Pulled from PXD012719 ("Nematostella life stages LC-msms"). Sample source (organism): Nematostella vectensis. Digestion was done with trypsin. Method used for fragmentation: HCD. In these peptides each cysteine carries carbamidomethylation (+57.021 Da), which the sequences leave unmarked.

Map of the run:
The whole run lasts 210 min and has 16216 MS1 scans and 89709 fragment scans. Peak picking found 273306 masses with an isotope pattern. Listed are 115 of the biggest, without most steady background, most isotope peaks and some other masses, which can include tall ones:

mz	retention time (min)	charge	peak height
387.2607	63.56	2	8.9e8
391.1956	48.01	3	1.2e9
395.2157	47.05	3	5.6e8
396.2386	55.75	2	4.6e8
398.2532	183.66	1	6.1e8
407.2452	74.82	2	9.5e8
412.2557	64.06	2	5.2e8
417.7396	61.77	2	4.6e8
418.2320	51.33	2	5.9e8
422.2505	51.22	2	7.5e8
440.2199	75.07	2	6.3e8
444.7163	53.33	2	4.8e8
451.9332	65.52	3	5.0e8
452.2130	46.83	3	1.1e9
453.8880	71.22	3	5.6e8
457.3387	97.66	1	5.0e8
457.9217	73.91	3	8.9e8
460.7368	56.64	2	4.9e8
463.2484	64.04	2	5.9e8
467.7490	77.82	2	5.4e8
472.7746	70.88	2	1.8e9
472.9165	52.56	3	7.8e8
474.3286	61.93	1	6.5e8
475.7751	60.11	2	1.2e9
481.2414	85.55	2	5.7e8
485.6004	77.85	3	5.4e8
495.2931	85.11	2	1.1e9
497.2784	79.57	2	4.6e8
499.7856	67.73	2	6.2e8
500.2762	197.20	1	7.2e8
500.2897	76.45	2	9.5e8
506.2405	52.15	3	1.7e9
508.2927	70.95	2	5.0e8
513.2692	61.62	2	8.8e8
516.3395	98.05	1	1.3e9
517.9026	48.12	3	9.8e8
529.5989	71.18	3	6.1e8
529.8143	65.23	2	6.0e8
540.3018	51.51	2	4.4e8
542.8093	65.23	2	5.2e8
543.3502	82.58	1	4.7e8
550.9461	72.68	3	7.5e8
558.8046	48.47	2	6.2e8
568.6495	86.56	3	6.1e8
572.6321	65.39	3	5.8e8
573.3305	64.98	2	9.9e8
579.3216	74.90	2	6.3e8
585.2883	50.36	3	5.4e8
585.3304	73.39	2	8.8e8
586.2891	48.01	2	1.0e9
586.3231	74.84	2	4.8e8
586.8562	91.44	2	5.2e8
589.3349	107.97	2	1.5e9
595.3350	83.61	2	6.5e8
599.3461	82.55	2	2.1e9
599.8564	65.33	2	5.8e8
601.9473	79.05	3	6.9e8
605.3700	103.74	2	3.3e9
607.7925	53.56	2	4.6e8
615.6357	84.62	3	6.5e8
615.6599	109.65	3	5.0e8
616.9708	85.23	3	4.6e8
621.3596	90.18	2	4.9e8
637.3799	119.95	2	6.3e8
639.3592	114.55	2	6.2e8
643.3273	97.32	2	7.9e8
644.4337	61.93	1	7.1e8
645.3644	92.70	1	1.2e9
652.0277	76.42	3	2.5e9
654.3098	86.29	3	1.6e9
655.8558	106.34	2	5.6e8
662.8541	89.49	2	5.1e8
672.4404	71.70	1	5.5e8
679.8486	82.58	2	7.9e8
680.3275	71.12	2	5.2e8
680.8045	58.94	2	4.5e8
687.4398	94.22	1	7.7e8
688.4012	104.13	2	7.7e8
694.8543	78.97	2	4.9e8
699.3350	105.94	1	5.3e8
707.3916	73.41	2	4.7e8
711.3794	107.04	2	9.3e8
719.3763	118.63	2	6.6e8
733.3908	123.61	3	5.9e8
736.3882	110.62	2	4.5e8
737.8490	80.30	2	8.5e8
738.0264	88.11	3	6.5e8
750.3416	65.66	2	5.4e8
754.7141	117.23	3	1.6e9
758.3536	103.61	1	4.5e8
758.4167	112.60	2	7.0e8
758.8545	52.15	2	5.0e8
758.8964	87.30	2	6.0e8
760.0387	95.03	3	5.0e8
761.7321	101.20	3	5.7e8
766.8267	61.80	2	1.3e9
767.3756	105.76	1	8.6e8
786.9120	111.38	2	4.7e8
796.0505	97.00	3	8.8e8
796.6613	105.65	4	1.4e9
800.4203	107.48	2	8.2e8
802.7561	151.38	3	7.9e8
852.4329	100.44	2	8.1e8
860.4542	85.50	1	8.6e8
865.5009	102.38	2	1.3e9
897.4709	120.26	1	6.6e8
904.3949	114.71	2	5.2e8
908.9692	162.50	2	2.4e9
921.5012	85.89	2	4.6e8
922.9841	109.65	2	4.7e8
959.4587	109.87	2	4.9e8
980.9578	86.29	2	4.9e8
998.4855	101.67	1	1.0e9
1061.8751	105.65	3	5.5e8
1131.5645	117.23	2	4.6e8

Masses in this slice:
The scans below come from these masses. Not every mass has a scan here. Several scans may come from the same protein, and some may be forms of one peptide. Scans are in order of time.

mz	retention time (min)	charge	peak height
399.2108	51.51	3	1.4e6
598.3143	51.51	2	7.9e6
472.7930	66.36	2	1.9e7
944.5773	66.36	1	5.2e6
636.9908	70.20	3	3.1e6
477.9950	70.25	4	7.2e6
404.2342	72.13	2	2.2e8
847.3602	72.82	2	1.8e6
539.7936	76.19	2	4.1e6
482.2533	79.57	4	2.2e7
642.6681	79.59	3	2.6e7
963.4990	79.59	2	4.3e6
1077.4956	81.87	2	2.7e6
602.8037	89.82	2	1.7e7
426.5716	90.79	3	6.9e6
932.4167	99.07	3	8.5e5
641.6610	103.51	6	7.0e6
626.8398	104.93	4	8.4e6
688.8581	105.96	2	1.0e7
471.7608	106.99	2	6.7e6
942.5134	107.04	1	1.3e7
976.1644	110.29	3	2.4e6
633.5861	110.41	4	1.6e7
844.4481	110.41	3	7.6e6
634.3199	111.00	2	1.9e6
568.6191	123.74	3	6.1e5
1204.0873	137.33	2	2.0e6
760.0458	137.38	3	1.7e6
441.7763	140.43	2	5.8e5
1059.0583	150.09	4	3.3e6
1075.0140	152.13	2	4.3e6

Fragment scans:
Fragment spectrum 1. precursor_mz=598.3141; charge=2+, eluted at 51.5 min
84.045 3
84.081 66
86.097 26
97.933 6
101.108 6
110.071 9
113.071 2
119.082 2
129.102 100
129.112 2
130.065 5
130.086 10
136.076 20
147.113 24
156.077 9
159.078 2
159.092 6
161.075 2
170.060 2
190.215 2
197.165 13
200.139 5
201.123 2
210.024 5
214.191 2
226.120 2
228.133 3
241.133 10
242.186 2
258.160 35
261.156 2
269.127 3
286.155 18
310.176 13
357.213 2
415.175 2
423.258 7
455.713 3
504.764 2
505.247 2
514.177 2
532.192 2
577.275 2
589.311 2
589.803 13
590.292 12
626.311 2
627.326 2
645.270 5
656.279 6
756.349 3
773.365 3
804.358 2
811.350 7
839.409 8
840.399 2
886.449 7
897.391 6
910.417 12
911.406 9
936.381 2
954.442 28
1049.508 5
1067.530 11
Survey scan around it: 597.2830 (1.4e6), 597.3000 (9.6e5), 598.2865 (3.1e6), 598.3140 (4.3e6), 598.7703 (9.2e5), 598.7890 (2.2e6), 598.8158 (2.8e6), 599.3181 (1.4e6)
Peaks accounted for: {"imm E-H2O": 84.045, "imm K-NH3": 84.081, "imm L/I": 86.097, "a(1)": 101.108, "y(1)-H2O": 129.102, "y(1)-NH3": 130.086, "imm Y": 136.076, "y(1)": 147.113, "a(2)": 214.191, "b(2)": 242.186, "y(2)": 310.176, "b(3)": 357.213, "y(3)": 423.258, "p-H2O^2": 589.311, "p-NH3^2": 589.803, "b(6)-H2O": 626.311, "b(7)-NH3": 756.349, "b(7)": 773.365, "y(7)": 839.409, "b(8)": 886.449, "y(8)": 954.442, "b(9)": 1049.508, "y(9)": 1067.530}
Possible peptides:
- KIDEASELYK (firm)
Source protein: C-factor (NEMVEDRAFT_v1g158927, A7RI22)

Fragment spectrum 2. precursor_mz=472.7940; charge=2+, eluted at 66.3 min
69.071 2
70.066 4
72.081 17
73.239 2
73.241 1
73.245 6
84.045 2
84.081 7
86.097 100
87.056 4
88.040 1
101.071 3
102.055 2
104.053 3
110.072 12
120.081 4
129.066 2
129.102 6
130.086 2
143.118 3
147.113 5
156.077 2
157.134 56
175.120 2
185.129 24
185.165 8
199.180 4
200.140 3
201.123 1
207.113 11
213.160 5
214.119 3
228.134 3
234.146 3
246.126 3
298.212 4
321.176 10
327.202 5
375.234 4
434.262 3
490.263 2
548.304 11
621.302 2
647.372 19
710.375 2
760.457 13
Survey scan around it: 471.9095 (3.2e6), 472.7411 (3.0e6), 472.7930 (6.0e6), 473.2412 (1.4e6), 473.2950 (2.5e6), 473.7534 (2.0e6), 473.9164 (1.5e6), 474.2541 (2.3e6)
Peaks accounted for: {"imm V": 72.081, "imm K-NH3": 84.081, "imm L/I": 86.097, "imm N": 87.056, "y(1)-H2O": 129.102, "y(1)-NH3": 130.086, "y(1)": 147.113, "a(2)": 157.134, "b(2)": 185.129, "int(IV-CO)": 185.165, "int(NI-CO)": 200.140, "int(IS)": 201.123, "int(IV)": 213.160, "int(VN)": 214.119, "int(NI)": 228.134, "y(2)": 234.146, "b(3)": 298.212, "y(3)": 321.176, "int(IVN)": 327.202, "y(4)": 434.262, "y(5)": 548.304, "y(6)": 647.372, "y(7)": 760.457}
Possible peptides:
- ALIVNISSK (firm)
Source protein: C-factor (NEMVEDRAFT_v1g158927, A7RI22)

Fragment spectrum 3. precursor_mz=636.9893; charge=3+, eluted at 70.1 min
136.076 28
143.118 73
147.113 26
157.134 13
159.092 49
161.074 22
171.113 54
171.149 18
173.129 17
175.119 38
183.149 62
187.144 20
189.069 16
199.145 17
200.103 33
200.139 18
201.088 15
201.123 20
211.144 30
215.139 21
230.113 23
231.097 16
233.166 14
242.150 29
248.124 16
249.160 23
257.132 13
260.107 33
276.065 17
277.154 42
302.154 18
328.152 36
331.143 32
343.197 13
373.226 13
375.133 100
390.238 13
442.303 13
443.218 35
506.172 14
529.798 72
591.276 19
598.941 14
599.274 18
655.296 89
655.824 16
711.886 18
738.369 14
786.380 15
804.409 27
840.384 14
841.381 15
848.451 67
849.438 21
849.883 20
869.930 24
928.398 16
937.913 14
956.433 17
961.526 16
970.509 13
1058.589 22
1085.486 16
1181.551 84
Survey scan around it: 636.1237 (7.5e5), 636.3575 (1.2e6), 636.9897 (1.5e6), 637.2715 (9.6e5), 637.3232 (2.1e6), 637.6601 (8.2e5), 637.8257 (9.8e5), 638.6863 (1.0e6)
Peaks accounted for: {"a(2)": 143.118, "imm W": 159.092, "b(2)": 171.113, "y(1)": 175.119, "b(3)": 302.154, "y(5)^2": 328.152, "int(MAQ)": 331.143, "y(3)": 443.218, "y(10)^2": 591.276, "y(5)": 655.296, "y(14)^2": 804.409, "y(6)": 841.381, "y(15)^2": 869.930, "y(10)": 1181.551}
Possible peptides:
- AVMAQVKPGVSWPDMHR (firm)
Source protein: Xaa-Pro dipeptidase (NEMVEDRAFT_v1g236342, A7RHF5)

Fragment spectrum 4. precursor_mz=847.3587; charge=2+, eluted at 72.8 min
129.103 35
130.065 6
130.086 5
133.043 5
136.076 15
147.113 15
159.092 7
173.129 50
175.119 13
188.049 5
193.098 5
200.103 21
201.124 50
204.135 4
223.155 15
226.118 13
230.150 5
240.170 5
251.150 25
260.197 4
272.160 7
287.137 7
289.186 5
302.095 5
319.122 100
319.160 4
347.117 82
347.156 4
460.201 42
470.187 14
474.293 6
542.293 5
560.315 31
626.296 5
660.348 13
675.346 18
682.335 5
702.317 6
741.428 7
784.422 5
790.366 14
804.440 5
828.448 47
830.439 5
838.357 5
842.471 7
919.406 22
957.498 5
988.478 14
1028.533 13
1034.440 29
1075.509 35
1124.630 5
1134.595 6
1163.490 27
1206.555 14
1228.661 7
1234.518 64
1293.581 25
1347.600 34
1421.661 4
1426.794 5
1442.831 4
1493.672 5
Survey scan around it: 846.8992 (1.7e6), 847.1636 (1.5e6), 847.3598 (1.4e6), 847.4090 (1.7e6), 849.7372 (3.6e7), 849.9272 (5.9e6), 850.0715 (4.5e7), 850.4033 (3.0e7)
Peaks accounted for: {"a(1)": 133.043, "imm W": 159.092, "int(TV-CO)": 173.129, "y(1)": 175.119, "int(TV)": 201.124, "int(GQT)": 287.137, "a(2)": 319.122, "b(2)": 347.117, "b(3)": 460.201, "y(5)": 560.315, "y(6)": 675.346, "y(7)": 790.366, "p-H2O^2": 838.357, "y(8)": 919.406, "y(9)": 1034.440, "y(10)": 1163.490, "y(11)": 1234.518, "y(12)": 1347.600}
Possible peptides:
- CWLAEDEDDGQTVR (firm)
Source protein: PLAT domain-containing protein (NEMVEDRAFT_v1g60205, A7RES4)

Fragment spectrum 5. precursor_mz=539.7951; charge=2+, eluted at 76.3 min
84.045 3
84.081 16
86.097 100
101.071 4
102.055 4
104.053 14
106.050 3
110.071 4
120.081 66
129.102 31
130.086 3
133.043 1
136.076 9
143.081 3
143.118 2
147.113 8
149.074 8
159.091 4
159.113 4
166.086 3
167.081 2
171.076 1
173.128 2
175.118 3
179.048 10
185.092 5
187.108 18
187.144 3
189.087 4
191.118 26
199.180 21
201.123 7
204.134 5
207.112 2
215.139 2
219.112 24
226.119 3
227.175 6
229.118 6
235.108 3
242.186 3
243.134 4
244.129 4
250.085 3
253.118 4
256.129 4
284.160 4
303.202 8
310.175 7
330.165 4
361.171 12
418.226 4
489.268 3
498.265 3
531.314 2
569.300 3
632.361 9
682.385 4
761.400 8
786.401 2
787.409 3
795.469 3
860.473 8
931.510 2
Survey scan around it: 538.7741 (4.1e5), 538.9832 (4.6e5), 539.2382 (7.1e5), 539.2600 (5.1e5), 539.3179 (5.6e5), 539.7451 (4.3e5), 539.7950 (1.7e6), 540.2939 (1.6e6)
Peaks accounted for: {"imm E-H2O": 84.045, "imm K-NH3": 84.081, "imm L/I": 86.097, "imm E": 102.055, "imm F": 120.081, "y(1)-H2O": 129.102, "y(1)-NH3": 130.086, "y(1)": 147.113, "y(2)-NH3": 187.108, "int(TI-CO)": 187.144, "a(2)": 191.118, "int(VE-CO)": 201.123, "y(2)": 204.134, "int(TI)": 215.139, "b(2)": 219.112, "int(VE)": 229.118, "y(3)": 303.202, "int(VET)": 330.165, "y(4)": 418.226, "y(5)": 531.314, "y(6)": 632.361, "y(7)": 761.400, "y(8)": 860.473, "y(9)": 931.510}
Possible peptides:
- FAVETIDVGK (firm)
Source protein: PLAT domain-containing protein (NEMVEDRAFT_v1g60205, A7RES4)

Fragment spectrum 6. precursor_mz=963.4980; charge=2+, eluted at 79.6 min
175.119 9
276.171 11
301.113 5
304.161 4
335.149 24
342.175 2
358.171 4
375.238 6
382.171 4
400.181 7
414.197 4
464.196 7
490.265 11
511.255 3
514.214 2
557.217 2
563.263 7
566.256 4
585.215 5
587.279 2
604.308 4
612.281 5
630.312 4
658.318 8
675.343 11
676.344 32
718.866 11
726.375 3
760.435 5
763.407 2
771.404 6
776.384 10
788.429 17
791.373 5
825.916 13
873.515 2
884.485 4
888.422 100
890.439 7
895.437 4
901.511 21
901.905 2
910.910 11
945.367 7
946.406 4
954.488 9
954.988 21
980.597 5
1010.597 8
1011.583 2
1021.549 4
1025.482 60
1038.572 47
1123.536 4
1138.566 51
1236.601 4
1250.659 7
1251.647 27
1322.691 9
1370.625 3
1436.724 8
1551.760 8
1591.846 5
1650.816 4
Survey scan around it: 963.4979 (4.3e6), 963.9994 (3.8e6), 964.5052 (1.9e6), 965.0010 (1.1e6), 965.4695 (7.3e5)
Peaks accounted for: {"y(1)": 175.119, "b(2)": 276.171, "int(DNA)": 301.113, "y(2)": 335.149, "b(3)": 375.238, "int(VDNA)": 400.181, "int(DNAI)": 414.197, "y(3)": 464.196, "b(4)": 490.265, "y(4)": 563.263, "b(5)-NH3": 587.279, "b(5)": 604.308, "b(6)-NH3": 658.318, "b(6)": 675.343, "y(5)": 676.344, "y(12)^2": 718.866, "a(7)": 760.435, "b(7)-NH3": 771.404, "y(13)^2": 776.384, "b(7)": 788.429, "y(6)": 791.373, "y(14)^2": 825.916, "a(8)": 873.515, "b(8)-NH3": 884.485, "y(7)": 888.422, "b(8)": 901.511, "p-H2O^2": 954.488, "p-NH3^2": 954.988, "b(9)-NH3": 1021.549, "y(8)": 1025.482, "b(9)": 1038.572, "y(9)": 1138.566, "b(11)": 1250.659, "y(10)": 1251.647, "y(11)": 1322.691, "y(12)": 1436.724, "y(13)": 1551.760, "b(14)": 1591.846, "y(14)": 1650.816}
Possible peptides:
- FKVDNAILHPDIVECR (firm)
Source protein: Xaa-Pro dipeptidase (NEMVEDRAFT_v1g236342, A7RHF5)

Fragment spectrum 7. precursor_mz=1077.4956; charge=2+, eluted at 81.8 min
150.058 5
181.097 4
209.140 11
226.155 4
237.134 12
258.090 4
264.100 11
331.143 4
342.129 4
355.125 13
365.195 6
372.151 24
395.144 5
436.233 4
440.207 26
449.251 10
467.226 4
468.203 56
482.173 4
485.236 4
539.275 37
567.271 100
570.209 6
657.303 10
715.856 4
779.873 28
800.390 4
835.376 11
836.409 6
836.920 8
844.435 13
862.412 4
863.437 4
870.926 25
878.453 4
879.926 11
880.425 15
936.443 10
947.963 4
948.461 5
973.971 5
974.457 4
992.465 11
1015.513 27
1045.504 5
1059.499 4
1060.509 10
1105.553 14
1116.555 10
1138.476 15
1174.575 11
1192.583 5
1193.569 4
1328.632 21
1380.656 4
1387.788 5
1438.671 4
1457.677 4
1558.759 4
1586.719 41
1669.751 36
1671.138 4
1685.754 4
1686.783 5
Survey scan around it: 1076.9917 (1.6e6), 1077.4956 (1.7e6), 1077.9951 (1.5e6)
Peaks accounted for: {"int(PDE)": 342.129, "b(3)-NH3": 355.125, "b(3)": 372.151, "b(4)-H2O": 467.226, "b(4)-NH3": 468.203, "b(4)": 485.236, "y(15)^2": 835.376, "y(7)": 844.435, "y(9)": 1045.504, "y(10)": 1116.555, "y(12)": 1328.632, "y(13)": 1457.677, "y(15)": 1669.751}
Possible peptides:
- QDQLPDEPDASNPEALCVR (good)
Source protein: UBX domain-containing protein (NEMVEDRAFT_v1g243784, A7S9M6)

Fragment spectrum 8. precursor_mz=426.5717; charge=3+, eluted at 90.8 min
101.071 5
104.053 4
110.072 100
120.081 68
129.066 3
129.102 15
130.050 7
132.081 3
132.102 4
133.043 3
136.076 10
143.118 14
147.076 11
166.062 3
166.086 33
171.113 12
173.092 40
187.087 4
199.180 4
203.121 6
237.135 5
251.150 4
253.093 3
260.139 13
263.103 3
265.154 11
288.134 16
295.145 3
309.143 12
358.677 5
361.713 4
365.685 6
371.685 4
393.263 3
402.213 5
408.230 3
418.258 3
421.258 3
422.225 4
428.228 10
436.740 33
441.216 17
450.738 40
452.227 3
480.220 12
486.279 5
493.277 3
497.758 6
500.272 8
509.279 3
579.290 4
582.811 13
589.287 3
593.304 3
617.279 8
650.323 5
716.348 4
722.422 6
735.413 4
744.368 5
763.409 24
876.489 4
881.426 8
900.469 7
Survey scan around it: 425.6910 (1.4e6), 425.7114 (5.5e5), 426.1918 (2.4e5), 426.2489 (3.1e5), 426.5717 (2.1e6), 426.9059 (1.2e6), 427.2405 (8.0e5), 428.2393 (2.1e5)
Peaks accounted for: {"imm H": 110.072, "imm F": 120.081, "a(2)": 143.118, "y(1)": 166.086, "b(2)": 171.113, "int(HV)": 237.135, "int(IH)": 251.150, "int(HD)": 253.093, "y(2)": 265.154, "y(3)": 402.213, "int(GLIH)": 421.258, "y(7)^2": 441.216, "int(IHDN)": 480.220, "y(8)^2": 497.758, "y(10)^2": 582.811, "a(7)": 735.413, "y(6)": 744.368, "b(7)": 763.409, "b(8)": 876.489, "y(7)": 881.426}
Possible peptides:
- LGLIHDNLHVF (firm)
Source protein: C-factor (NEMVEDRAFT_v1g158927, A7RI22)

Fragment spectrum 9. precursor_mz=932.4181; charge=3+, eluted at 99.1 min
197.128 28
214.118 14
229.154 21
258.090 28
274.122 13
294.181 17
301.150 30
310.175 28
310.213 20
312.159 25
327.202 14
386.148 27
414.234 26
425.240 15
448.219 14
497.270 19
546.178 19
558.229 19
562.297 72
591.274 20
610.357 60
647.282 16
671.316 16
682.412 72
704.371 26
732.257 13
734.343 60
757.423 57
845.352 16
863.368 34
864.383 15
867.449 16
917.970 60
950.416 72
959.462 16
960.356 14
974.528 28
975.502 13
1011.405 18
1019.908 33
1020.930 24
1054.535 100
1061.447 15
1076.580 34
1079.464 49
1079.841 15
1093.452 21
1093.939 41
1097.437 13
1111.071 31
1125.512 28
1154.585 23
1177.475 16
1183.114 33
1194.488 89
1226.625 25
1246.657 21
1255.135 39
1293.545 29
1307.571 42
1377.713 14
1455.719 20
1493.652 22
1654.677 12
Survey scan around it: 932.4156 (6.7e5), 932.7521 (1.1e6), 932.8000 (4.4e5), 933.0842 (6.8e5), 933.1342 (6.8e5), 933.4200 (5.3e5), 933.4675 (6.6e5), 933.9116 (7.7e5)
Peaks accounted for: {"b(3)": 301.150, "int(PVI)": 310.213, "int(PCQ)": 386.148, "int(DPVI)": 425.240, "b(5)": 497.270, "int(PCQC)": 546.178, "y(5)": 562.297, "b(6)": 610.357, "int(PCQCW)": 732.257, "y(7)": 734.343, "b(7)": 757.423, "y(9)": 950.416, "y(17)-NH3^2": 1011.405, "y(17)^2": 1019.908, "y(10)-H2O": 1061.447, "y(10)": 1079.464, "y(18)^2": 1093.452, "y(11)": 1194.488, "y(12)": 1307.571, "y(13)": 1493.652}
Possible peptides:
- GKDPVIFPCQCWLDESEGDGQTTR (firm)
Source protein: PLAT domain-containing protein (NEMVEDRAFT_v1g60205, A7RES4)

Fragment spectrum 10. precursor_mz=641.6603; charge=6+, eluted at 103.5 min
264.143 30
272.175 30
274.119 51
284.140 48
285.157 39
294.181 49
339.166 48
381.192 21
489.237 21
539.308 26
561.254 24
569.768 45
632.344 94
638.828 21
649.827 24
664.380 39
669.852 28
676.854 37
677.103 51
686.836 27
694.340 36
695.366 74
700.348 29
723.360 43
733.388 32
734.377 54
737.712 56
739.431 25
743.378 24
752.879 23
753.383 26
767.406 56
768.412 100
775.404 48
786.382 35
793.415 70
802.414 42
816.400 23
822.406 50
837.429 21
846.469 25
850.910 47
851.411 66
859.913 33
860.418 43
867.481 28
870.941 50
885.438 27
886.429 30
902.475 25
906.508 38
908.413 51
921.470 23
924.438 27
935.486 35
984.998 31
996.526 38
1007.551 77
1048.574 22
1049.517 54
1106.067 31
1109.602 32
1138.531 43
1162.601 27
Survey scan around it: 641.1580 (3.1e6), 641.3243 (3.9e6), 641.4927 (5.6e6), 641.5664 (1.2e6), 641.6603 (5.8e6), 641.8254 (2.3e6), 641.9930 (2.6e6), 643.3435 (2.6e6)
Peaks accounted for: {"y(2)": 294.181, "int(PPW)": 381.192, "b(11)-NH3^2": 561.254, "b(11)^2": 569.768, "y(10)^2": 638.828, "y(11)^2": 695.366, "y(18)^3": 737.712, "y(12)^2": 752.879, "y(12)^2 iso1": 753.383, "y(19)^3": 775.404, "y(13)-H2O^2": 793.415, "y(13)^2": 802.414, "b(15)^2": 816.400, "y(6)": 822.406, "y(20)^3": 837.429, "y(14)^2": 870.941, "b(9)": 924.438, "y(16)^2": 984.998, "y(17)^2": 1049.517, "y(18)^2": 1106.067, "b(11)": 1138.531, "y(19)^2": 1162.601}
Possible peptides:
- MVIGHNNTGVDPPWLLEEVHVDIPSRNEHYVFK picked at isotope +3 (good)
Source protein: PLAT domain-containing protein (NEMVEDRAFT_v1g60205, A7RES4)

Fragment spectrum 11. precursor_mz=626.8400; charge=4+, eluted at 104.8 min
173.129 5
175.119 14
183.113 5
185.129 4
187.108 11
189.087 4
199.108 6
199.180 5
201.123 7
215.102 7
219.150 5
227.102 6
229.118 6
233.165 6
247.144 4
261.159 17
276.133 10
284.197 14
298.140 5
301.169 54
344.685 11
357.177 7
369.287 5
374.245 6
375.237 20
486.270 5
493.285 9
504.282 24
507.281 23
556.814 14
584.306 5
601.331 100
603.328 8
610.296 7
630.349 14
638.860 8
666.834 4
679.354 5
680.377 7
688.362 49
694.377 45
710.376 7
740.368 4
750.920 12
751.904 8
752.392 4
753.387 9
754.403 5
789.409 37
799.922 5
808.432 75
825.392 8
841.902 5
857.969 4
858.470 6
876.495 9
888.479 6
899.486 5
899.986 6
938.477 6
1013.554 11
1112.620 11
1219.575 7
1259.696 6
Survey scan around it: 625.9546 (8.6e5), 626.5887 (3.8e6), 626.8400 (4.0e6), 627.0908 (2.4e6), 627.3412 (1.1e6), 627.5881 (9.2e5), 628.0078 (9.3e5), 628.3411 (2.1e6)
Peaks accounted for: {"int(VT-CO)": 173.129, "y(1)": 175.119, "int(VT-H2O)": 183.113, "int(DV-CO)": 187.108, "int(TS)": 189.087, "int(PE-CO)": 199.108, "int(VT)": 201.123, "int(DV)": 215.102, "int(VF-CO)": 219.150, "int(PE)": 227.102, "int(LD)": 229.118, "int(VF)": 247.144, "int(FQ)": 276.133, "b(3)": 284.197, "y(5)^2": 301.169, "y(6)^2": 344.685, "int(QLD)": 357.177, "y(3)": 375.237, "y(4)-H2O": 486.270, "y(4)": 504.282, "b(9)^2": 507.281, "b(10)^2": 556.814, "y(5)-NH3": 584.306, "y(5)": 601.331, "b(11)^2": 630.349, "y(6)": 688.362, "b(12)^2": 694.377, "b(19)^3": 710.376, "b(13)^2": 750.920, "y(7)": 789.409, "b(14)-NH3^2": 799.922, "b(14)^2": 808.432, "b(15)^2": 857.969, "b(15)^2 iso1": 858.470, "b(8)": 876.495, "y(8)": 888.479, "b(16)-H2O^2": 899.486, "b(16)-NH3^2": 899.986, "b(9)": 1013.554, "b(10)": 1112.620, "b(11)": 1259.696}
Possible peptides:
- LGLIHDNLHVFQLDVTSPESIR picked at isotope +1 (firm)
Source protein: C-factor (NEMVEDRAFT_v1g158927, A7RI22)

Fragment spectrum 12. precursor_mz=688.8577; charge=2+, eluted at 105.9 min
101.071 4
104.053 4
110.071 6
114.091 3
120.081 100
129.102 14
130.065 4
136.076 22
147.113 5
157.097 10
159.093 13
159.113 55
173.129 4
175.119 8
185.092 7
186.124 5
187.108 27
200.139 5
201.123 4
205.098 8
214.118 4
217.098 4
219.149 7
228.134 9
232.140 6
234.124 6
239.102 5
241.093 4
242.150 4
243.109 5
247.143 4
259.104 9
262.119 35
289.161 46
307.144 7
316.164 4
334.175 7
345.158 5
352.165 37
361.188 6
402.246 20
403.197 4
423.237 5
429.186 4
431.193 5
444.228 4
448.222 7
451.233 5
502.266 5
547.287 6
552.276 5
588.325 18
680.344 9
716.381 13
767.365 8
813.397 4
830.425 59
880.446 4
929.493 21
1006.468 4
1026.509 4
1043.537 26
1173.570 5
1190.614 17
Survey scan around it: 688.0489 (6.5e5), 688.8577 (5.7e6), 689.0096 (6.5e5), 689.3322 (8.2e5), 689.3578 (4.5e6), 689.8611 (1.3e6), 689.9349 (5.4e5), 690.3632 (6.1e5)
Peaks accounted for: {"imm Q": 101.071, "imm F": 120.081, "imm W": 159.093, "a(2)": 159.113, "y(1)": 175.119, "int(NV-CO)": 186.124, "b(2)": 187.108, "int(NV)": 214.118, "int(VF-CO)": 219.149, "int(IGG)": 228.134, "y(2)": 232.140, "int(FN-CO)": 234.124, "int(NQ)": 243.109, "int(VF)": 247.143, "int(FN)": 262.119, "y(3)": 289.161, "b(3)-H2O": 316.164, "b(3)": 334.175, "int(VFN)": 361.188, "y(4)": 402.246, "int(NQW)": 429.186, "b(4)-NH3": 431.193, "b(4)": 448.222, "b(5)": 547.287, "y(5)": 588.325, "p-NH3^2": 680.344, "y(6)": 716.381, "y(7)-NH3": 813.397, "y(7)": 830.425, "y(8)": 929.493, "y(9)-NH3": 1026.509, "y(9)": 1043.537, "y(10)-NH3": 1173.570, "y(10)": 1190.614}
Possible peptides:
- SVFNVNQWIGGR (firm)
Source protein: PLAT domain-containing protein (NEMVEDRAFT_v1g60205, A7RES4)

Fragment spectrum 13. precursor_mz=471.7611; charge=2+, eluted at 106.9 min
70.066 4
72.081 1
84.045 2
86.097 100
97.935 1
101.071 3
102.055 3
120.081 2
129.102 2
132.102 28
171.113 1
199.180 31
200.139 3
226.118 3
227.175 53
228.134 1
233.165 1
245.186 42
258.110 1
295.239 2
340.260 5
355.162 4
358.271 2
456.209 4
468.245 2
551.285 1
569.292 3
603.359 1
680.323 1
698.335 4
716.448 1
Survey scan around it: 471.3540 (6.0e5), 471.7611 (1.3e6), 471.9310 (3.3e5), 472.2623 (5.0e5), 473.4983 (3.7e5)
Peaks accounted for: {"imm P": 70.066, "imm E-H2O": 84.045, "imm L/I": 86.097, "imm Q": 101.071, "imm E": 102.055, "y(1)": 132.102, "a(2)": 171.113, "int(PQ)": 226.118, "y(2)-H2O": 227.175, "y(2)": 245.186, "int(QE)": 258.110, "int(PQE)": 355.162, "b(4)": 456.209, "int(PQEL)": 468.245, "b(5)-H2O": 551.285, "b(5)": 569.292, "b(6)-H2O": 680.323, "b(6)": 698.335}
Possible peptides:
- TPQELELL (firm)
Source protein: Xaa-Pro dipeptidase (NEMVEDRAFT_v1g236342, A7RHF5)

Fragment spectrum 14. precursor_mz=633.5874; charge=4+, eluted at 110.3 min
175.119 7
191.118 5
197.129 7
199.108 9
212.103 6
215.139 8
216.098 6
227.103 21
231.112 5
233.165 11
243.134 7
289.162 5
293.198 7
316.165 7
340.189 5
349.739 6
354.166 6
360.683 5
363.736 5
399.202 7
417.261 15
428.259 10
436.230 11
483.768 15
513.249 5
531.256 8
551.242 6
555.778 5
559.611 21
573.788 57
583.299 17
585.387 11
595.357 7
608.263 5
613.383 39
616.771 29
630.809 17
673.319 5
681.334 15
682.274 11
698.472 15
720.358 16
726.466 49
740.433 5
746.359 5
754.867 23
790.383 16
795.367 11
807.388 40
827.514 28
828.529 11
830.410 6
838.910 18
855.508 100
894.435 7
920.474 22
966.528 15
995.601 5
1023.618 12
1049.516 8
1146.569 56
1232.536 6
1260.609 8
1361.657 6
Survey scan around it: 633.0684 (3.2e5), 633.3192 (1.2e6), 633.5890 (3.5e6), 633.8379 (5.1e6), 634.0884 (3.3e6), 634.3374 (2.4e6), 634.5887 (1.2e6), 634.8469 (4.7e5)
Peaks accounted for: {"y(1)": 175.119, "int(PV)": 197.129, "int(EP-CO)": 199.108, "int(NP)": 212.103, "int(LE-CO)": 215.139, "int(TN)": 216.098, "int(EP)": 227.103, "a(2)": 233.165, "int(LE)": 243.134, "y(2)": 289.162, "int(PAF)": 316.165, "int(LEP)": 340.189, "y(5)^2": 360.683, "b(6)^2": 363.736, "b(3)": 417.261, "b(7)^2": 428.259, "y(3)": 436.230, "int(PAFTN)": 531.256, "y(14)^3": 559.611, "y(9)^2": 573.788, "y(4)": 583.299, "a(5)": 585.387, "b(5)": 613.383, "y(10)^2": 630.809, "y(11)^2": 681.334, "a(6)": 698.472, "y(5)": 720.358, "b(6)": 726.466, "y(12)-NH3^2": 746.359, "y(12)^2": 754.867, "y(13)^2": 790.383, "y(6)": 807.388, "a(7)": 827.514, "y(14)^2": 838.910, "b(7)": 855.508, "y(15)-H2O^2": 894.435, "y(7)": 920.474, "y(8)": 1049.516, "y(9)": 1146.569, "y(10)": 1260.609, "y(11)": 1361.657}
Possible peptides:
- FIRPVLEPAFTNPEISHFFNR (firm)
Source protein: Xaa-Pro dipeptidase (NEMVEDRAFT_v1g236342, A7RHF5)

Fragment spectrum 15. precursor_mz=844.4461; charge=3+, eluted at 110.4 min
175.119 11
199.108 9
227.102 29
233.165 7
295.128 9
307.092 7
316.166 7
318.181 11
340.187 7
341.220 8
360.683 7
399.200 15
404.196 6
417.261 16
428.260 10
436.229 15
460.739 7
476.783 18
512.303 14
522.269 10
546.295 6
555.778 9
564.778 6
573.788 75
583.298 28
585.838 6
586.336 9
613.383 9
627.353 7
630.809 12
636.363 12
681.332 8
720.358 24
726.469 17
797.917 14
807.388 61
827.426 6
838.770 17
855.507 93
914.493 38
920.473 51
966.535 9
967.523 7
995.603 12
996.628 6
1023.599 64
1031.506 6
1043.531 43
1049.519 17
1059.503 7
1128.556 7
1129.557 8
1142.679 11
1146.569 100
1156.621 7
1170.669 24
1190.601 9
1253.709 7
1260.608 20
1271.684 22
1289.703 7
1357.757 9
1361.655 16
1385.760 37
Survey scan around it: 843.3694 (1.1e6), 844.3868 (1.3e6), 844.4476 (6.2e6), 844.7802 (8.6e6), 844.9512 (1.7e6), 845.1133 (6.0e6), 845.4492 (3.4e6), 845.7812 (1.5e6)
The same neutral mass as scan 14, at another charge and at about the same time. Shared peaks include that scan's y(7), y(8), y(9), y(9)^2, y(10), y(10)^2, y(11) and y(11)^2.
Peaks accounted for: {"y(1)": 175.119, "int(EP-CO)": 199.108, "int(EP)": 227.102, "a(2)": 233.165, "int(PAF)": 316.166, "int(LEP)": 340.187, "y(5)^2": 360.683, "y(6)^2": 404.196, "b(3)": 417.261, "b(7)^2": 428.260, "y(3)": 436.229, "y(7)^2": 460.739, "b(8)^2": 476.783, "b(9)^2": 512.303, "y(9)-H2O^2": 564.778, "y(9)^2": 573.788, "y(4)": 583.298, "b(10)^2": 585.838, "b(5)": 613.383, "b(11)-H2O^2": 627.353, "y(10)^2": 630.809, "b(11)^2": 636.363, "y(11)^2": 681.332, "y(5)": 720.358, "b(6)": 726.469, "b(14)-NH3^2": 797.917, "y(6)": 807.388, "p-NH3^3": 838.770, "b(7)": 855.507, "y(7)": 920.473, "a(9)": 995.603, "b(9)": 1023.599, "y(8)-H2O": 1031.506, "y(8)": 1049.519, "y(9)-H2O": 1128.556, "y(9)-H2O iso1": 1129.557, "a(10)": 1142.679, "y(9)": 1146.569, "b(10)": 1170.669, "b(11)-H2O": 1253.709, "y(10)": 1260.608, "a(12)": 1357.757, "y(11)": 1361.655, "b(12)": 1385.760}
Possible peptides:
- FIRPVLEPAFTNPEISHFFNR (firm)
Source protein: Xaa-Pro dipeptidase (NEMVEDRAFT_v1g236342, A7RHF5)

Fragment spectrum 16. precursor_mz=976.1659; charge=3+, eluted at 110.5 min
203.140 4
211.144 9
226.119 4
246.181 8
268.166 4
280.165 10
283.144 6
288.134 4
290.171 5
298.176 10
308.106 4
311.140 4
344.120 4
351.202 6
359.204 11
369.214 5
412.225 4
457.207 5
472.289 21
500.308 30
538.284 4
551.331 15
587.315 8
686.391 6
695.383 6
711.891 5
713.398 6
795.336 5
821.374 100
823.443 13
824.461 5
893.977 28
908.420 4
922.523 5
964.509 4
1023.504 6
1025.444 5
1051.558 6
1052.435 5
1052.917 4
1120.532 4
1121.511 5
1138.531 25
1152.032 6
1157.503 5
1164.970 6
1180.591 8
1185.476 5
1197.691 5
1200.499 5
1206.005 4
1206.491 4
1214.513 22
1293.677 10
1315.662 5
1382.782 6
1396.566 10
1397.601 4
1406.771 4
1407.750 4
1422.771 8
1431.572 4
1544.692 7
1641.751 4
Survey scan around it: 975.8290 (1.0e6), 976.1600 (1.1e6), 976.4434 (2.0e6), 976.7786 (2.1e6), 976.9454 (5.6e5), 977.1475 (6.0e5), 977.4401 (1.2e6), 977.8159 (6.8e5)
Peaks accounted for: {"int(IPS-H2O)": 280.165, "int(IPS)": 298.176, "y(3)": 359.204, "y(7)^2": 412.225, "y(4)": 472.289, "b(5)": 538.284, "y(5)": 587.315, "y(6)": 686.391, "y(12)-NH3^2": 695.383, "y(7)": 823.443, "y(15)^2": 893.977, "y(8)": 922.523, "b(10)": 1023.504, "y(9)": 1051.558, "b(11)-H2O": 1120.532, "b(11)-NH3": 1121.511, "b(11)": 1138.531, "y(10)": 1180.591, "y(11)": 1293.677, "y(12)": 1406.771}
Possible peptides:
- MVIGHNNTGVDPPWLLEEVHVDIPSR picked at isotope +2 (firm)
Source protein: PLAT domain-containing protein (NEMVEDRAFT_v1g60205, A7RES4)

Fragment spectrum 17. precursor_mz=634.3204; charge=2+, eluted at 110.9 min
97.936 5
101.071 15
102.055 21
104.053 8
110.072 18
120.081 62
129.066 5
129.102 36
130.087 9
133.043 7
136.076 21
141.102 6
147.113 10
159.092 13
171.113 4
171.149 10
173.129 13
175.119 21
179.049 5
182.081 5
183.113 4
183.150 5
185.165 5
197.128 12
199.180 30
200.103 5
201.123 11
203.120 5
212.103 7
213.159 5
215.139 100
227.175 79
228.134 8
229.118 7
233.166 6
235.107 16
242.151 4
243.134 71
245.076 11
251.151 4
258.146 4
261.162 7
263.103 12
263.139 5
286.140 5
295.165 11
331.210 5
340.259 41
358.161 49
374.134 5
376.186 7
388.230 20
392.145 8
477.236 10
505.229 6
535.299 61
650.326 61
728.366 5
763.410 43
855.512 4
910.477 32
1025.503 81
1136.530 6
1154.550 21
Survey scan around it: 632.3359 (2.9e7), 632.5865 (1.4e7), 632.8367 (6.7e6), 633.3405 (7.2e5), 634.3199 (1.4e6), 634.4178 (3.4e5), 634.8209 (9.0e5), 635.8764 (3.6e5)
Peaks accounted for: {"imm E": 102.055, "imm F": 120.081, "y(1)": 175.119, "int(LD-CO)": 201.123, "a(2)": 215.139, "int(LD)": 229.118, "int(FL-CO)": 233.166, "int(DF-CO)": 235.107, "b(2)": 243.134, "int(ED)": 245.076, "int(FL)": 261.162, "int(DF)": 263.103, "y(3)": 331.210, "b(3)": 358.161, "int(EDF-H2O)": 374.134, "int(DFL)": 376.186, "y(4)": 388.230, "int(EDF)": 392.145, "a(4)": 477.236, "b(4)": 505.229, "y(5)": 535.299, "y(6)": 650.326, "y(7)": 763.410, "y(8)": 910.477, "y(9)": 1025.503, "y(10)-H2O": 1136.530, "y(10)": 1154.550}
Possible peptides:
- IEDFLDFGGVR (firm)
Source protein: Xaa-Pro dipeptidase (NEMVEDRAFT_v1g236342, A7RHF5)

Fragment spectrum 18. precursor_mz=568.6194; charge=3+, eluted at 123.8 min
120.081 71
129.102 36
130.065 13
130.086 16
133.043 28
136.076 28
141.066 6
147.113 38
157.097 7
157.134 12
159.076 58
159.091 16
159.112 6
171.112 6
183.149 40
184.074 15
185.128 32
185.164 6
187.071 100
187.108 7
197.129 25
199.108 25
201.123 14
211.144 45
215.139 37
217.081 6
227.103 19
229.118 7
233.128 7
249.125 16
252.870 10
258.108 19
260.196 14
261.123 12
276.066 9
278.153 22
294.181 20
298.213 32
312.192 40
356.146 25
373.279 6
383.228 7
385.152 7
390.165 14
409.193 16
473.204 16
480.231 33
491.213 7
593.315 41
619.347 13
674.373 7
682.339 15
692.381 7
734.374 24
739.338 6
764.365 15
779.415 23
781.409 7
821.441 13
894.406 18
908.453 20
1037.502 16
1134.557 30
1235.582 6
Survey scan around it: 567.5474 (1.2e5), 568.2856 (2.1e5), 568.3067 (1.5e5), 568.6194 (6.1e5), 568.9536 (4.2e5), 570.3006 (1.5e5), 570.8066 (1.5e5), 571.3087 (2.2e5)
Peaks accounted for: {"y(1)-H2O": 129.102, "y(1)-NH3": 130.086, "y(1)": 147.113, "a(2)": 159.076, "b(2)": 187.071, "b(3)": 258.108, "y(2)-NH3": 261.123, "y(2)": 278.153, "int(PLT-H2O)": 294.181, "int(PLT)": 312.192, "int(PEE)": 356.146, "int(APLT)": 383.228, "y(3)": 409.193, "y(4)": 480.231, "y(5)": 593.315, "y(6)": 692.381, "y(7)": 779.415, "y(8)": 908.453, "y(9)": 1037.502, "y(10)": 1134.557}
Possible peptides:
- DAAPLTPEESVLAMMK picked at isotope +1 (firm)
Source protein: C-factor (NEMVEDRAFT_v1g158927, A7RI22)

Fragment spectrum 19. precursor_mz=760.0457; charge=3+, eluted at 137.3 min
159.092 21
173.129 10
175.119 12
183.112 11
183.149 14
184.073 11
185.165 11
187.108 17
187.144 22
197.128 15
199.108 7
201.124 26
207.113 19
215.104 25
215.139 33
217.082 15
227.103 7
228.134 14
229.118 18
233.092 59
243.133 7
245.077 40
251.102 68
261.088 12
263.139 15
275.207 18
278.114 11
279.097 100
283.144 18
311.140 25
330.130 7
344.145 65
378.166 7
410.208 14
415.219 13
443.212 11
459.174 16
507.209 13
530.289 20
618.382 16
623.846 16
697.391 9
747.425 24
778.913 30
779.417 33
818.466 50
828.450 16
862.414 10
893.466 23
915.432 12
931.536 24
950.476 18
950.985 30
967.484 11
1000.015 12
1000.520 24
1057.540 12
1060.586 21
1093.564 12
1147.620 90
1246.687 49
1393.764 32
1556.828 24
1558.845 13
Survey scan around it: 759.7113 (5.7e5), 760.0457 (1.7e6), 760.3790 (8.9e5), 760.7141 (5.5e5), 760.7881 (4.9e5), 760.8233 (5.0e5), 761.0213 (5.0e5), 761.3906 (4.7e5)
Peaks accounted for: {"int(VS)": 187.108, "int(TL-CO)": 187.144, "int(TL-H2O)": 197.128, "int(EV-CO)": 201.124, "int(DV)": 215.104, "int(TL)": 215.139, "int(SE)": 217.082, "int(EV)": 229.118, "int(EI)": 243.133, "int(DE)": 245.077, "a(2)": 251.102, "b(2)-H2O": 261.088, "int(VY)": 263.139, "y(2)": 275.207, "b(2)": 279.097, "int(YF-CO)": 283.144, "int(YF)": 311.140, "int(DVD)": 330.130, "int(VDE)": 344.145, "b(3)": 378.166, "int(VYF)": 410.208, "int(IAET)": 415.219, "int(VDEV)": 443.212, "int(DVDE)": 459.174, "int(DEVY)": 507.209, "y(5)": 618.382, "y(11)^2": 623.846, "y(12)^2": 697.391, "y(6)": 747.425, "y(13)^2": 778.913, "y(13)^2 iso1": 779.417, "y(7)": 818.466, "y(14)^2": 828.450, "y(8)": 931.536, "y(16)^2": 950.476, "y(16)^2 iso1": 950.985, "y(17)^2": 1000.015, "y(17)^2 iso1": 1000.520, "y(18)^2": 1057.540, "y(9)": 1060.586, "y(10)": 1147.620, "y(11)": 1246.687, "y(12)": 1393.764, "y(13)": 1556.828}
Possible peptides:
- YDVDEVYFVSEIAETLEKK picked at isotope +1 (firm)
Source protein: Xaa-Pro dipeptidase (NEMVEDRAFT_v1g236342, A7RHF5)

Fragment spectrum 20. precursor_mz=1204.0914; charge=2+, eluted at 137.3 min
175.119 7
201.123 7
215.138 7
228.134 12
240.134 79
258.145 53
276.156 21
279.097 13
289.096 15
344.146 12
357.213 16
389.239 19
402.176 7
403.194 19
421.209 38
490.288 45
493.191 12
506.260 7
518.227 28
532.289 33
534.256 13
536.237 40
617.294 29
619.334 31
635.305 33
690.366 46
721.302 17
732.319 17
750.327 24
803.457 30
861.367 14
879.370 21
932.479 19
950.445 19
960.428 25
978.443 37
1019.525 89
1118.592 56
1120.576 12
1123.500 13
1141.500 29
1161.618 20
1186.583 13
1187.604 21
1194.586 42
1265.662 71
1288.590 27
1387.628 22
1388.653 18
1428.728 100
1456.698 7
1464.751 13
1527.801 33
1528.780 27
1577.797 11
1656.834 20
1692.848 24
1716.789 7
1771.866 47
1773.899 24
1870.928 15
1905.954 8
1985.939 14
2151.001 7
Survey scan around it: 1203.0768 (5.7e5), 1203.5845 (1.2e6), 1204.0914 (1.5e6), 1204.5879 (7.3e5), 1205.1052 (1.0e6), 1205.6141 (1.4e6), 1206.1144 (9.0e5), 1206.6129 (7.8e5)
Peaks accounted for: {"int(TL)": 215.138, "b(2)-H2O": 240.134, "b(2)": 258.145, "y(2)": 276.156, "int(YD)": 279.097, "int(VDE)": 344.146, "y(3)": 389.239, "b(3)-H2O": 403.194, "b(3)": 421.209, "y(4)": 490.288, "int(YDVD)": 493.191, "int(KYDV)": 506.260, "b(4)-H2O": 518.227, "b(4)": 536.237, "b(5)-H2O": 617.294, "y(5)": 619.334, "b(5)": 635.305, "y(6)": 690.366, "b(6)-H2O": 732.319, "b(6)": 750.327, "y(7)": 803.457, "b(7)-H2O": 861.367, "b(7)": 879.370, "y(8)": 932.479, "b(16)-NH3^2": 950.445, "b(8)-H2O": 960.428, "b(8)": 978.443, "y(9)": 1019.525, "y(10)": 1118.592, "b(9)-H2O": 1123.500, "b(9)": 1141.500, "p-H2O^2": 1194.586, "y(11)": 1265.662, "b(10)": 1288.590, "b(11)": 1387.628, "y(12)": 1428.728, "y(13)": 1527.801, "y(14)": 1656.834, "b(14)": 1716.789, "y(15)": 1771.866, "y(16)": 1870.928, "y(17)": 1985.939}
Possible peptides:
- EKYDVDEVYFVSEIAETLEK picked at isotope +1 (firm)
Source protein: Xaa-Pro dipeptidase (NEMVEDRAFT_v1g236342, A7RHF5)

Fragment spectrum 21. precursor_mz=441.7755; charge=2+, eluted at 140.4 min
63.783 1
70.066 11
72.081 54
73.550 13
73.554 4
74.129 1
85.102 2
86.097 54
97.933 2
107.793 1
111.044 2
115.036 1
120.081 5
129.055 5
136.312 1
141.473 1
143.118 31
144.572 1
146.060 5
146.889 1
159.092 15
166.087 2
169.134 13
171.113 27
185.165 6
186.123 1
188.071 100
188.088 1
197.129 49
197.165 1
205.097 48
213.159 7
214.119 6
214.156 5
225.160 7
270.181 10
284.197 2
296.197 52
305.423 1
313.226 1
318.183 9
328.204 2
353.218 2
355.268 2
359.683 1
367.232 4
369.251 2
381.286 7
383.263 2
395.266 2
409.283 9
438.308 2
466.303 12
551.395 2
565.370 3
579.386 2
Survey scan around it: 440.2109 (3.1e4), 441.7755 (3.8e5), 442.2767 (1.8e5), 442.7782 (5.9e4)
Peaks accounted for: none
Possible peptides: unknown

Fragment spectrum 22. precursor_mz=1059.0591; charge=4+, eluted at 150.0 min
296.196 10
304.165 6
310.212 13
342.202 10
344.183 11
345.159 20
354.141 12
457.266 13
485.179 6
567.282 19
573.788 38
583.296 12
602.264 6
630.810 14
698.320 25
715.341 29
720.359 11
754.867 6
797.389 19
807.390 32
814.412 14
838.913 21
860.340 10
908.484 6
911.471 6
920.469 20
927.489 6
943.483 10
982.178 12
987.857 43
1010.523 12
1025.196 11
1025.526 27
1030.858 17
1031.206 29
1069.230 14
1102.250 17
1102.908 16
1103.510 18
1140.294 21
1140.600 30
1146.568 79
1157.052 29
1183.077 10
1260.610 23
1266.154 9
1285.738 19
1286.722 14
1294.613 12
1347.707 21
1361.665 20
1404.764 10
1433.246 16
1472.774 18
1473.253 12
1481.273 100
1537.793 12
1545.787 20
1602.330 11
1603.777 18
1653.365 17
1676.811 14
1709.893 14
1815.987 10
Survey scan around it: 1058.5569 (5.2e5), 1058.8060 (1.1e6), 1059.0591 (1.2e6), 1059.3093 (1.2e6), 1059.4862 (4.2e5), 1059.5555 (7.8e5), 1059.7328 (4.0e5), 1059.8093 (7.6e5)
Peaks accounted for: {"int(PVL)": 310.212, "b(3)": 342.202, "int(TIE)": 344.183, "int(NMV)": 345.159, "int(LTIE)": 457.266, "b(5)-NH3": 567.282, "y(9)^2": 573.788, "y(4)": 583.296, "y(10)^2": 630.810, "b(6)-NH3": 698.320, "b(6)": 715.341, "y(5)": 720.359, "y(12)^2": 754.867, "b(7)-NH3": 797.389, "y(6)": 807.390, "b(7)": 814.412, "y(14)^2": 838.913, "y(7)": 920.469, "b(8)": 927.489, "y(25)^3": 987.857, "b(9)-H2O": 1010.523, "y(26)^3": 1030.858, "y(28)^3": 1102.250, "y(9)": 1146.568, "y(10)": 1260.610, "y(21)^2": 1266.154, "y(22)^2": 1347.707, "y(11)": 1361.665, "y(25)-NH3^2": 1472.774, "y(25)^2": 1481.273, "y(26)^2": 1545.787, "y(27)^2": 1602.330, "y(14)": 1676.811, "b(32)-H2O^2": 1815.987}
Possible peptides:
- VLEQNMVLTIEPGIYFIRPVLEPAFTNPEISHFFNR picked at isotope +2 (firm)
Source protein: Xaa-Pro dipeptidase (NEMVEDRAFT_v1g236342, A7RHF5)

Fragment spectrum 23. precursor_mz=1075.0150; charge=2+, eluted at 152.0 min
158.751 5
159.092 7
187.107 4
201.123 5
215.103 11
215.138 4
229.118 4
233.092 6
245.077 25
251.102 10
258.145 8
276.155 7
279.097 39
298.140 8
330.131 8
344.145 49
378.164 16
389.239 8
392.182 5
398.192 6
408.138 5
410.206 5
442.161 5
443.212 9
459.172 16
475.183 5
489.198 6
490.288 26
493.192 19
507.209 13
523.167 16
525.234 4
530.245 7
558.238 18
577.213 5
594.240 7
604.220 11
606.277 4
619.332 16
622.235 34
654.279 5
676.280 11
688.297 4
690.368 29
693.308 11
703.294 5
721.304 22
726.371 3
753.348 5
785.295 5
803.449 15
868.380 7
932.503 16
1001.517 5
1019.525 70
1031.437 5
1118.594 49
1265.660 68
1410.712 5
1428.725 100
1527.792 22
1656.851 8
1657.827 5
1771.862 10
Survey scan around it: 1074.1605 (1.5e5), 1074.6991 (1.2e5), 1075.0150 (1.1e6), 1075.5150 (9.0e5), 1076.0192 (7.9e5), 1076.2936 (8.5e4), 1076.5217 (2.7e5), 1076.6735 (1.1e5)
Peaks accounted for: {"int(VS)": 187.107, "int(EV-CO)": 201.123, "int(DV)": 215.103, "int(TL)": 215.138, "int(EV)": 229.118, "int(DE)": 245.077, "a(2)": 251.102, "y(2)-H2O": 258.145, "y(2)": 276.155, "b(2)": 279.097, "int(DVD)": 330.131, "int(VDE)": 344.145, "b(3)": 378.164, "y(3)": 389.239, "int(EVY)": 392.182, "int(VYF)": 410.206, "int(VDEV)": 443.212, "int(DVDE)": 459.172, "b(4)-H2O": 475.183, "y(4)": 490.288, "b(4)": 493.192, "int(DEVY)": 507.209, "a(5)": 594.240, "b(5)-H2O": 604.220, "y(5)": 619.332, "b(5)": 622.235, "y(6)": 690.368, "a(6)": 693.308, "b(6)-H2O": 703.294, "b(6)": 721.304, "y(7)": 803.449, "y(9)-H2O": 1001.517, "y(9)": 1019.525, "b(8)": 1031.437, "y(10)": 1118.594, "y(11)": 1265.660, "y(12)-H2O": 1410.712, "y(12)": 1428.725, "y(13)": 1527.792, "y(15)": 1771.862}
Possible peptides:
- YDVDEVYFVSEIAETLEK (firm)
Source protein: Xaa-Pro dipeptidase (NEMVEDRAFT_v1g236342, A7RHF5)

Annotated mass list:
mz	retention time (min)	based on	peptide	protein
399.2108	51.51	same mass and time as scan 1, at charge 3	KIDEASELYK	C-factor (A7RI22)
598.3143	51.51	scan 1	KIDEASELYK	C-factor (A7RI22)
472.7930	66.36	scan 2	ALIVNISSK	C-factor (A7RI22)
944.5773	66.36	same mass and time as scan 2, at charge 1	ALIVNISSK	C-factor (A7RI22)
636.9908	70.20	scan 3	AVMAQVKPGVSWPDMHR	Xaa-Pro dipeptidase (A7RHF5)
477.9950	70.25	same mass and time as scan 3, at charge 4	AVMAQVKPGVSWPDMHR	Xaa-Pro dipeptidase (A7RHF5)
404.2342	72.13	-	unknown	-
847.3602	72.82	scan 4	CWLAEDEDDGQTVR	PLAT domain-containing protein (A7RES4)
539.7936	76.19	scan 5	FAVETIDVGK	PLAT domain-containing protein (A7RES4)
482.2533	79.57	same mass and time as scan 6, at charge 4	FKVDNAILHPDIVECR	Xaa-Pro dipeptidase (A7RHF5)
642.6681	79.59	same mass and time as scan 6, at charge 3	FKVDNAILHPDIVECR	Xaa-Pro dipeptidase (A7RHF5)
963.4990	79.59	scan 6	FKVDNAILHPDIVECR	Xaa-Pro dipeptidase (A7RHF5)
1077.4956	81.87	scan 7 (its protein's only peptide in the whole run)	QDQLPDEPDASNPEALCVR	UBX domain-containing protein (A7S9M6) (rests on one peptide)
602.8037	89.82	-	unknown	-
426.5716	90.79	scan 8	LGLIHDNLHVF	C-factor (A7RI22)
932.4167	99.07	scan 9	GKDPVIFPCQCWLDESEGDGQTTR	PLAT domain-containing protein (A7RES4)
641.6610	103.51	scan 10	MVIGHNNTGVDPPWLLEEVHVDIPSRNEHYVFK picked at isotope +3	PLAT domain-containing protein (A7RES4)
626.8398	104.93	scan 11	LGLIHDNLHVFQLDVTSPESIR picked at isotope +1	C-factor (A7RI22)
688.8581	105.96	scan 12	SVFNVNQWIGGR	PLAT domain-containing protein (A7RES4)
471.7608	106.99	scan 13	TPQELELL	Xaa-Pro dipeptidase (A7RHF5)
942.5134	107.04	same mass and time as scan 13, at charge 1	TPQELELL	Xaa-Pro dipeptidase (A7RHF5)
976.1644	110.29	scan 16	MVIGHNNTGVDPPWLLEEVHVDIPSR picked at isotope +2	PLAT domain-containing protein (A7RES4)
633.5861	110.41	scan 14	FIRPVLEPAFTNPEISHFFNR	Xaa-Pro dipeptidase (A7RHF5)
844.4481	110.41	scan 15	FIRPVLEPAFTNPEISHFFNR	Xaa-Pro dipeptidase (A7RHF5)
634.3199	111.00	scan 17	IEDFLDFGGVR	Xaa-Pro dipeptidase (A7RHF5)
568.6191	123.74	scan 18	DAAPLTPEESVLAMMK picked at isotope +1	C-factor (A7RI22)
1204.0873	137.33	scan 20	EKYDVDEVYFVSEIAETLEK picked at isotope +1	Xaa-Pro dipeptidase (A7RHF5)
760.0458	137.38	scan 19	YDVDEVYFVSEIAETLEKK picked at isotope +1	Xaa-Pro dipeptidase (A7RHF5)
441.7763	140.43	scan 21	unknown	-
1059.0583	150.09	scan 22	VLEQNMVLTIEPGIYFIRPVLEPAFTNPEISHFFNR picked at isotope +2	Xaa-Pro dipeptidase (A7RHF5)
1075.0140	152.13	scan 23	YDVDEVYFVSEIAETLEK	Xaa-Pro dipeptidase (A7RHF5)

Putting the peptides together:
- Scans 1, 2, 8, 11 and 18: 5 peptides of C-factor (NEMVEDRAFT_v1g158927, A7RI22). These scans cover residues 42-73, 149-157 and 213-228 of its 251 residues.
- Scans 3, 6, 13, 14, 15, 17, 19, 20, 22 and 23: 9 peptides of Xaa-Pro dipeptidase (NEMVEDRAFT_v1g236342, A7RHF5). These scans cover residues 119-139, 169-184, 188-195, 315-331, 402-437 and 440-450 of its 501 residues.
- Scans 4, 5, 9, 10, 12 and 16: 6 peptides of PLAT domain-containing protein (NEMVEDRAFT_v1g60205, A7RES4). These scans cover residues 49-62, 123-146, 215-224, 380-391 and 639-671 of its 804 residues.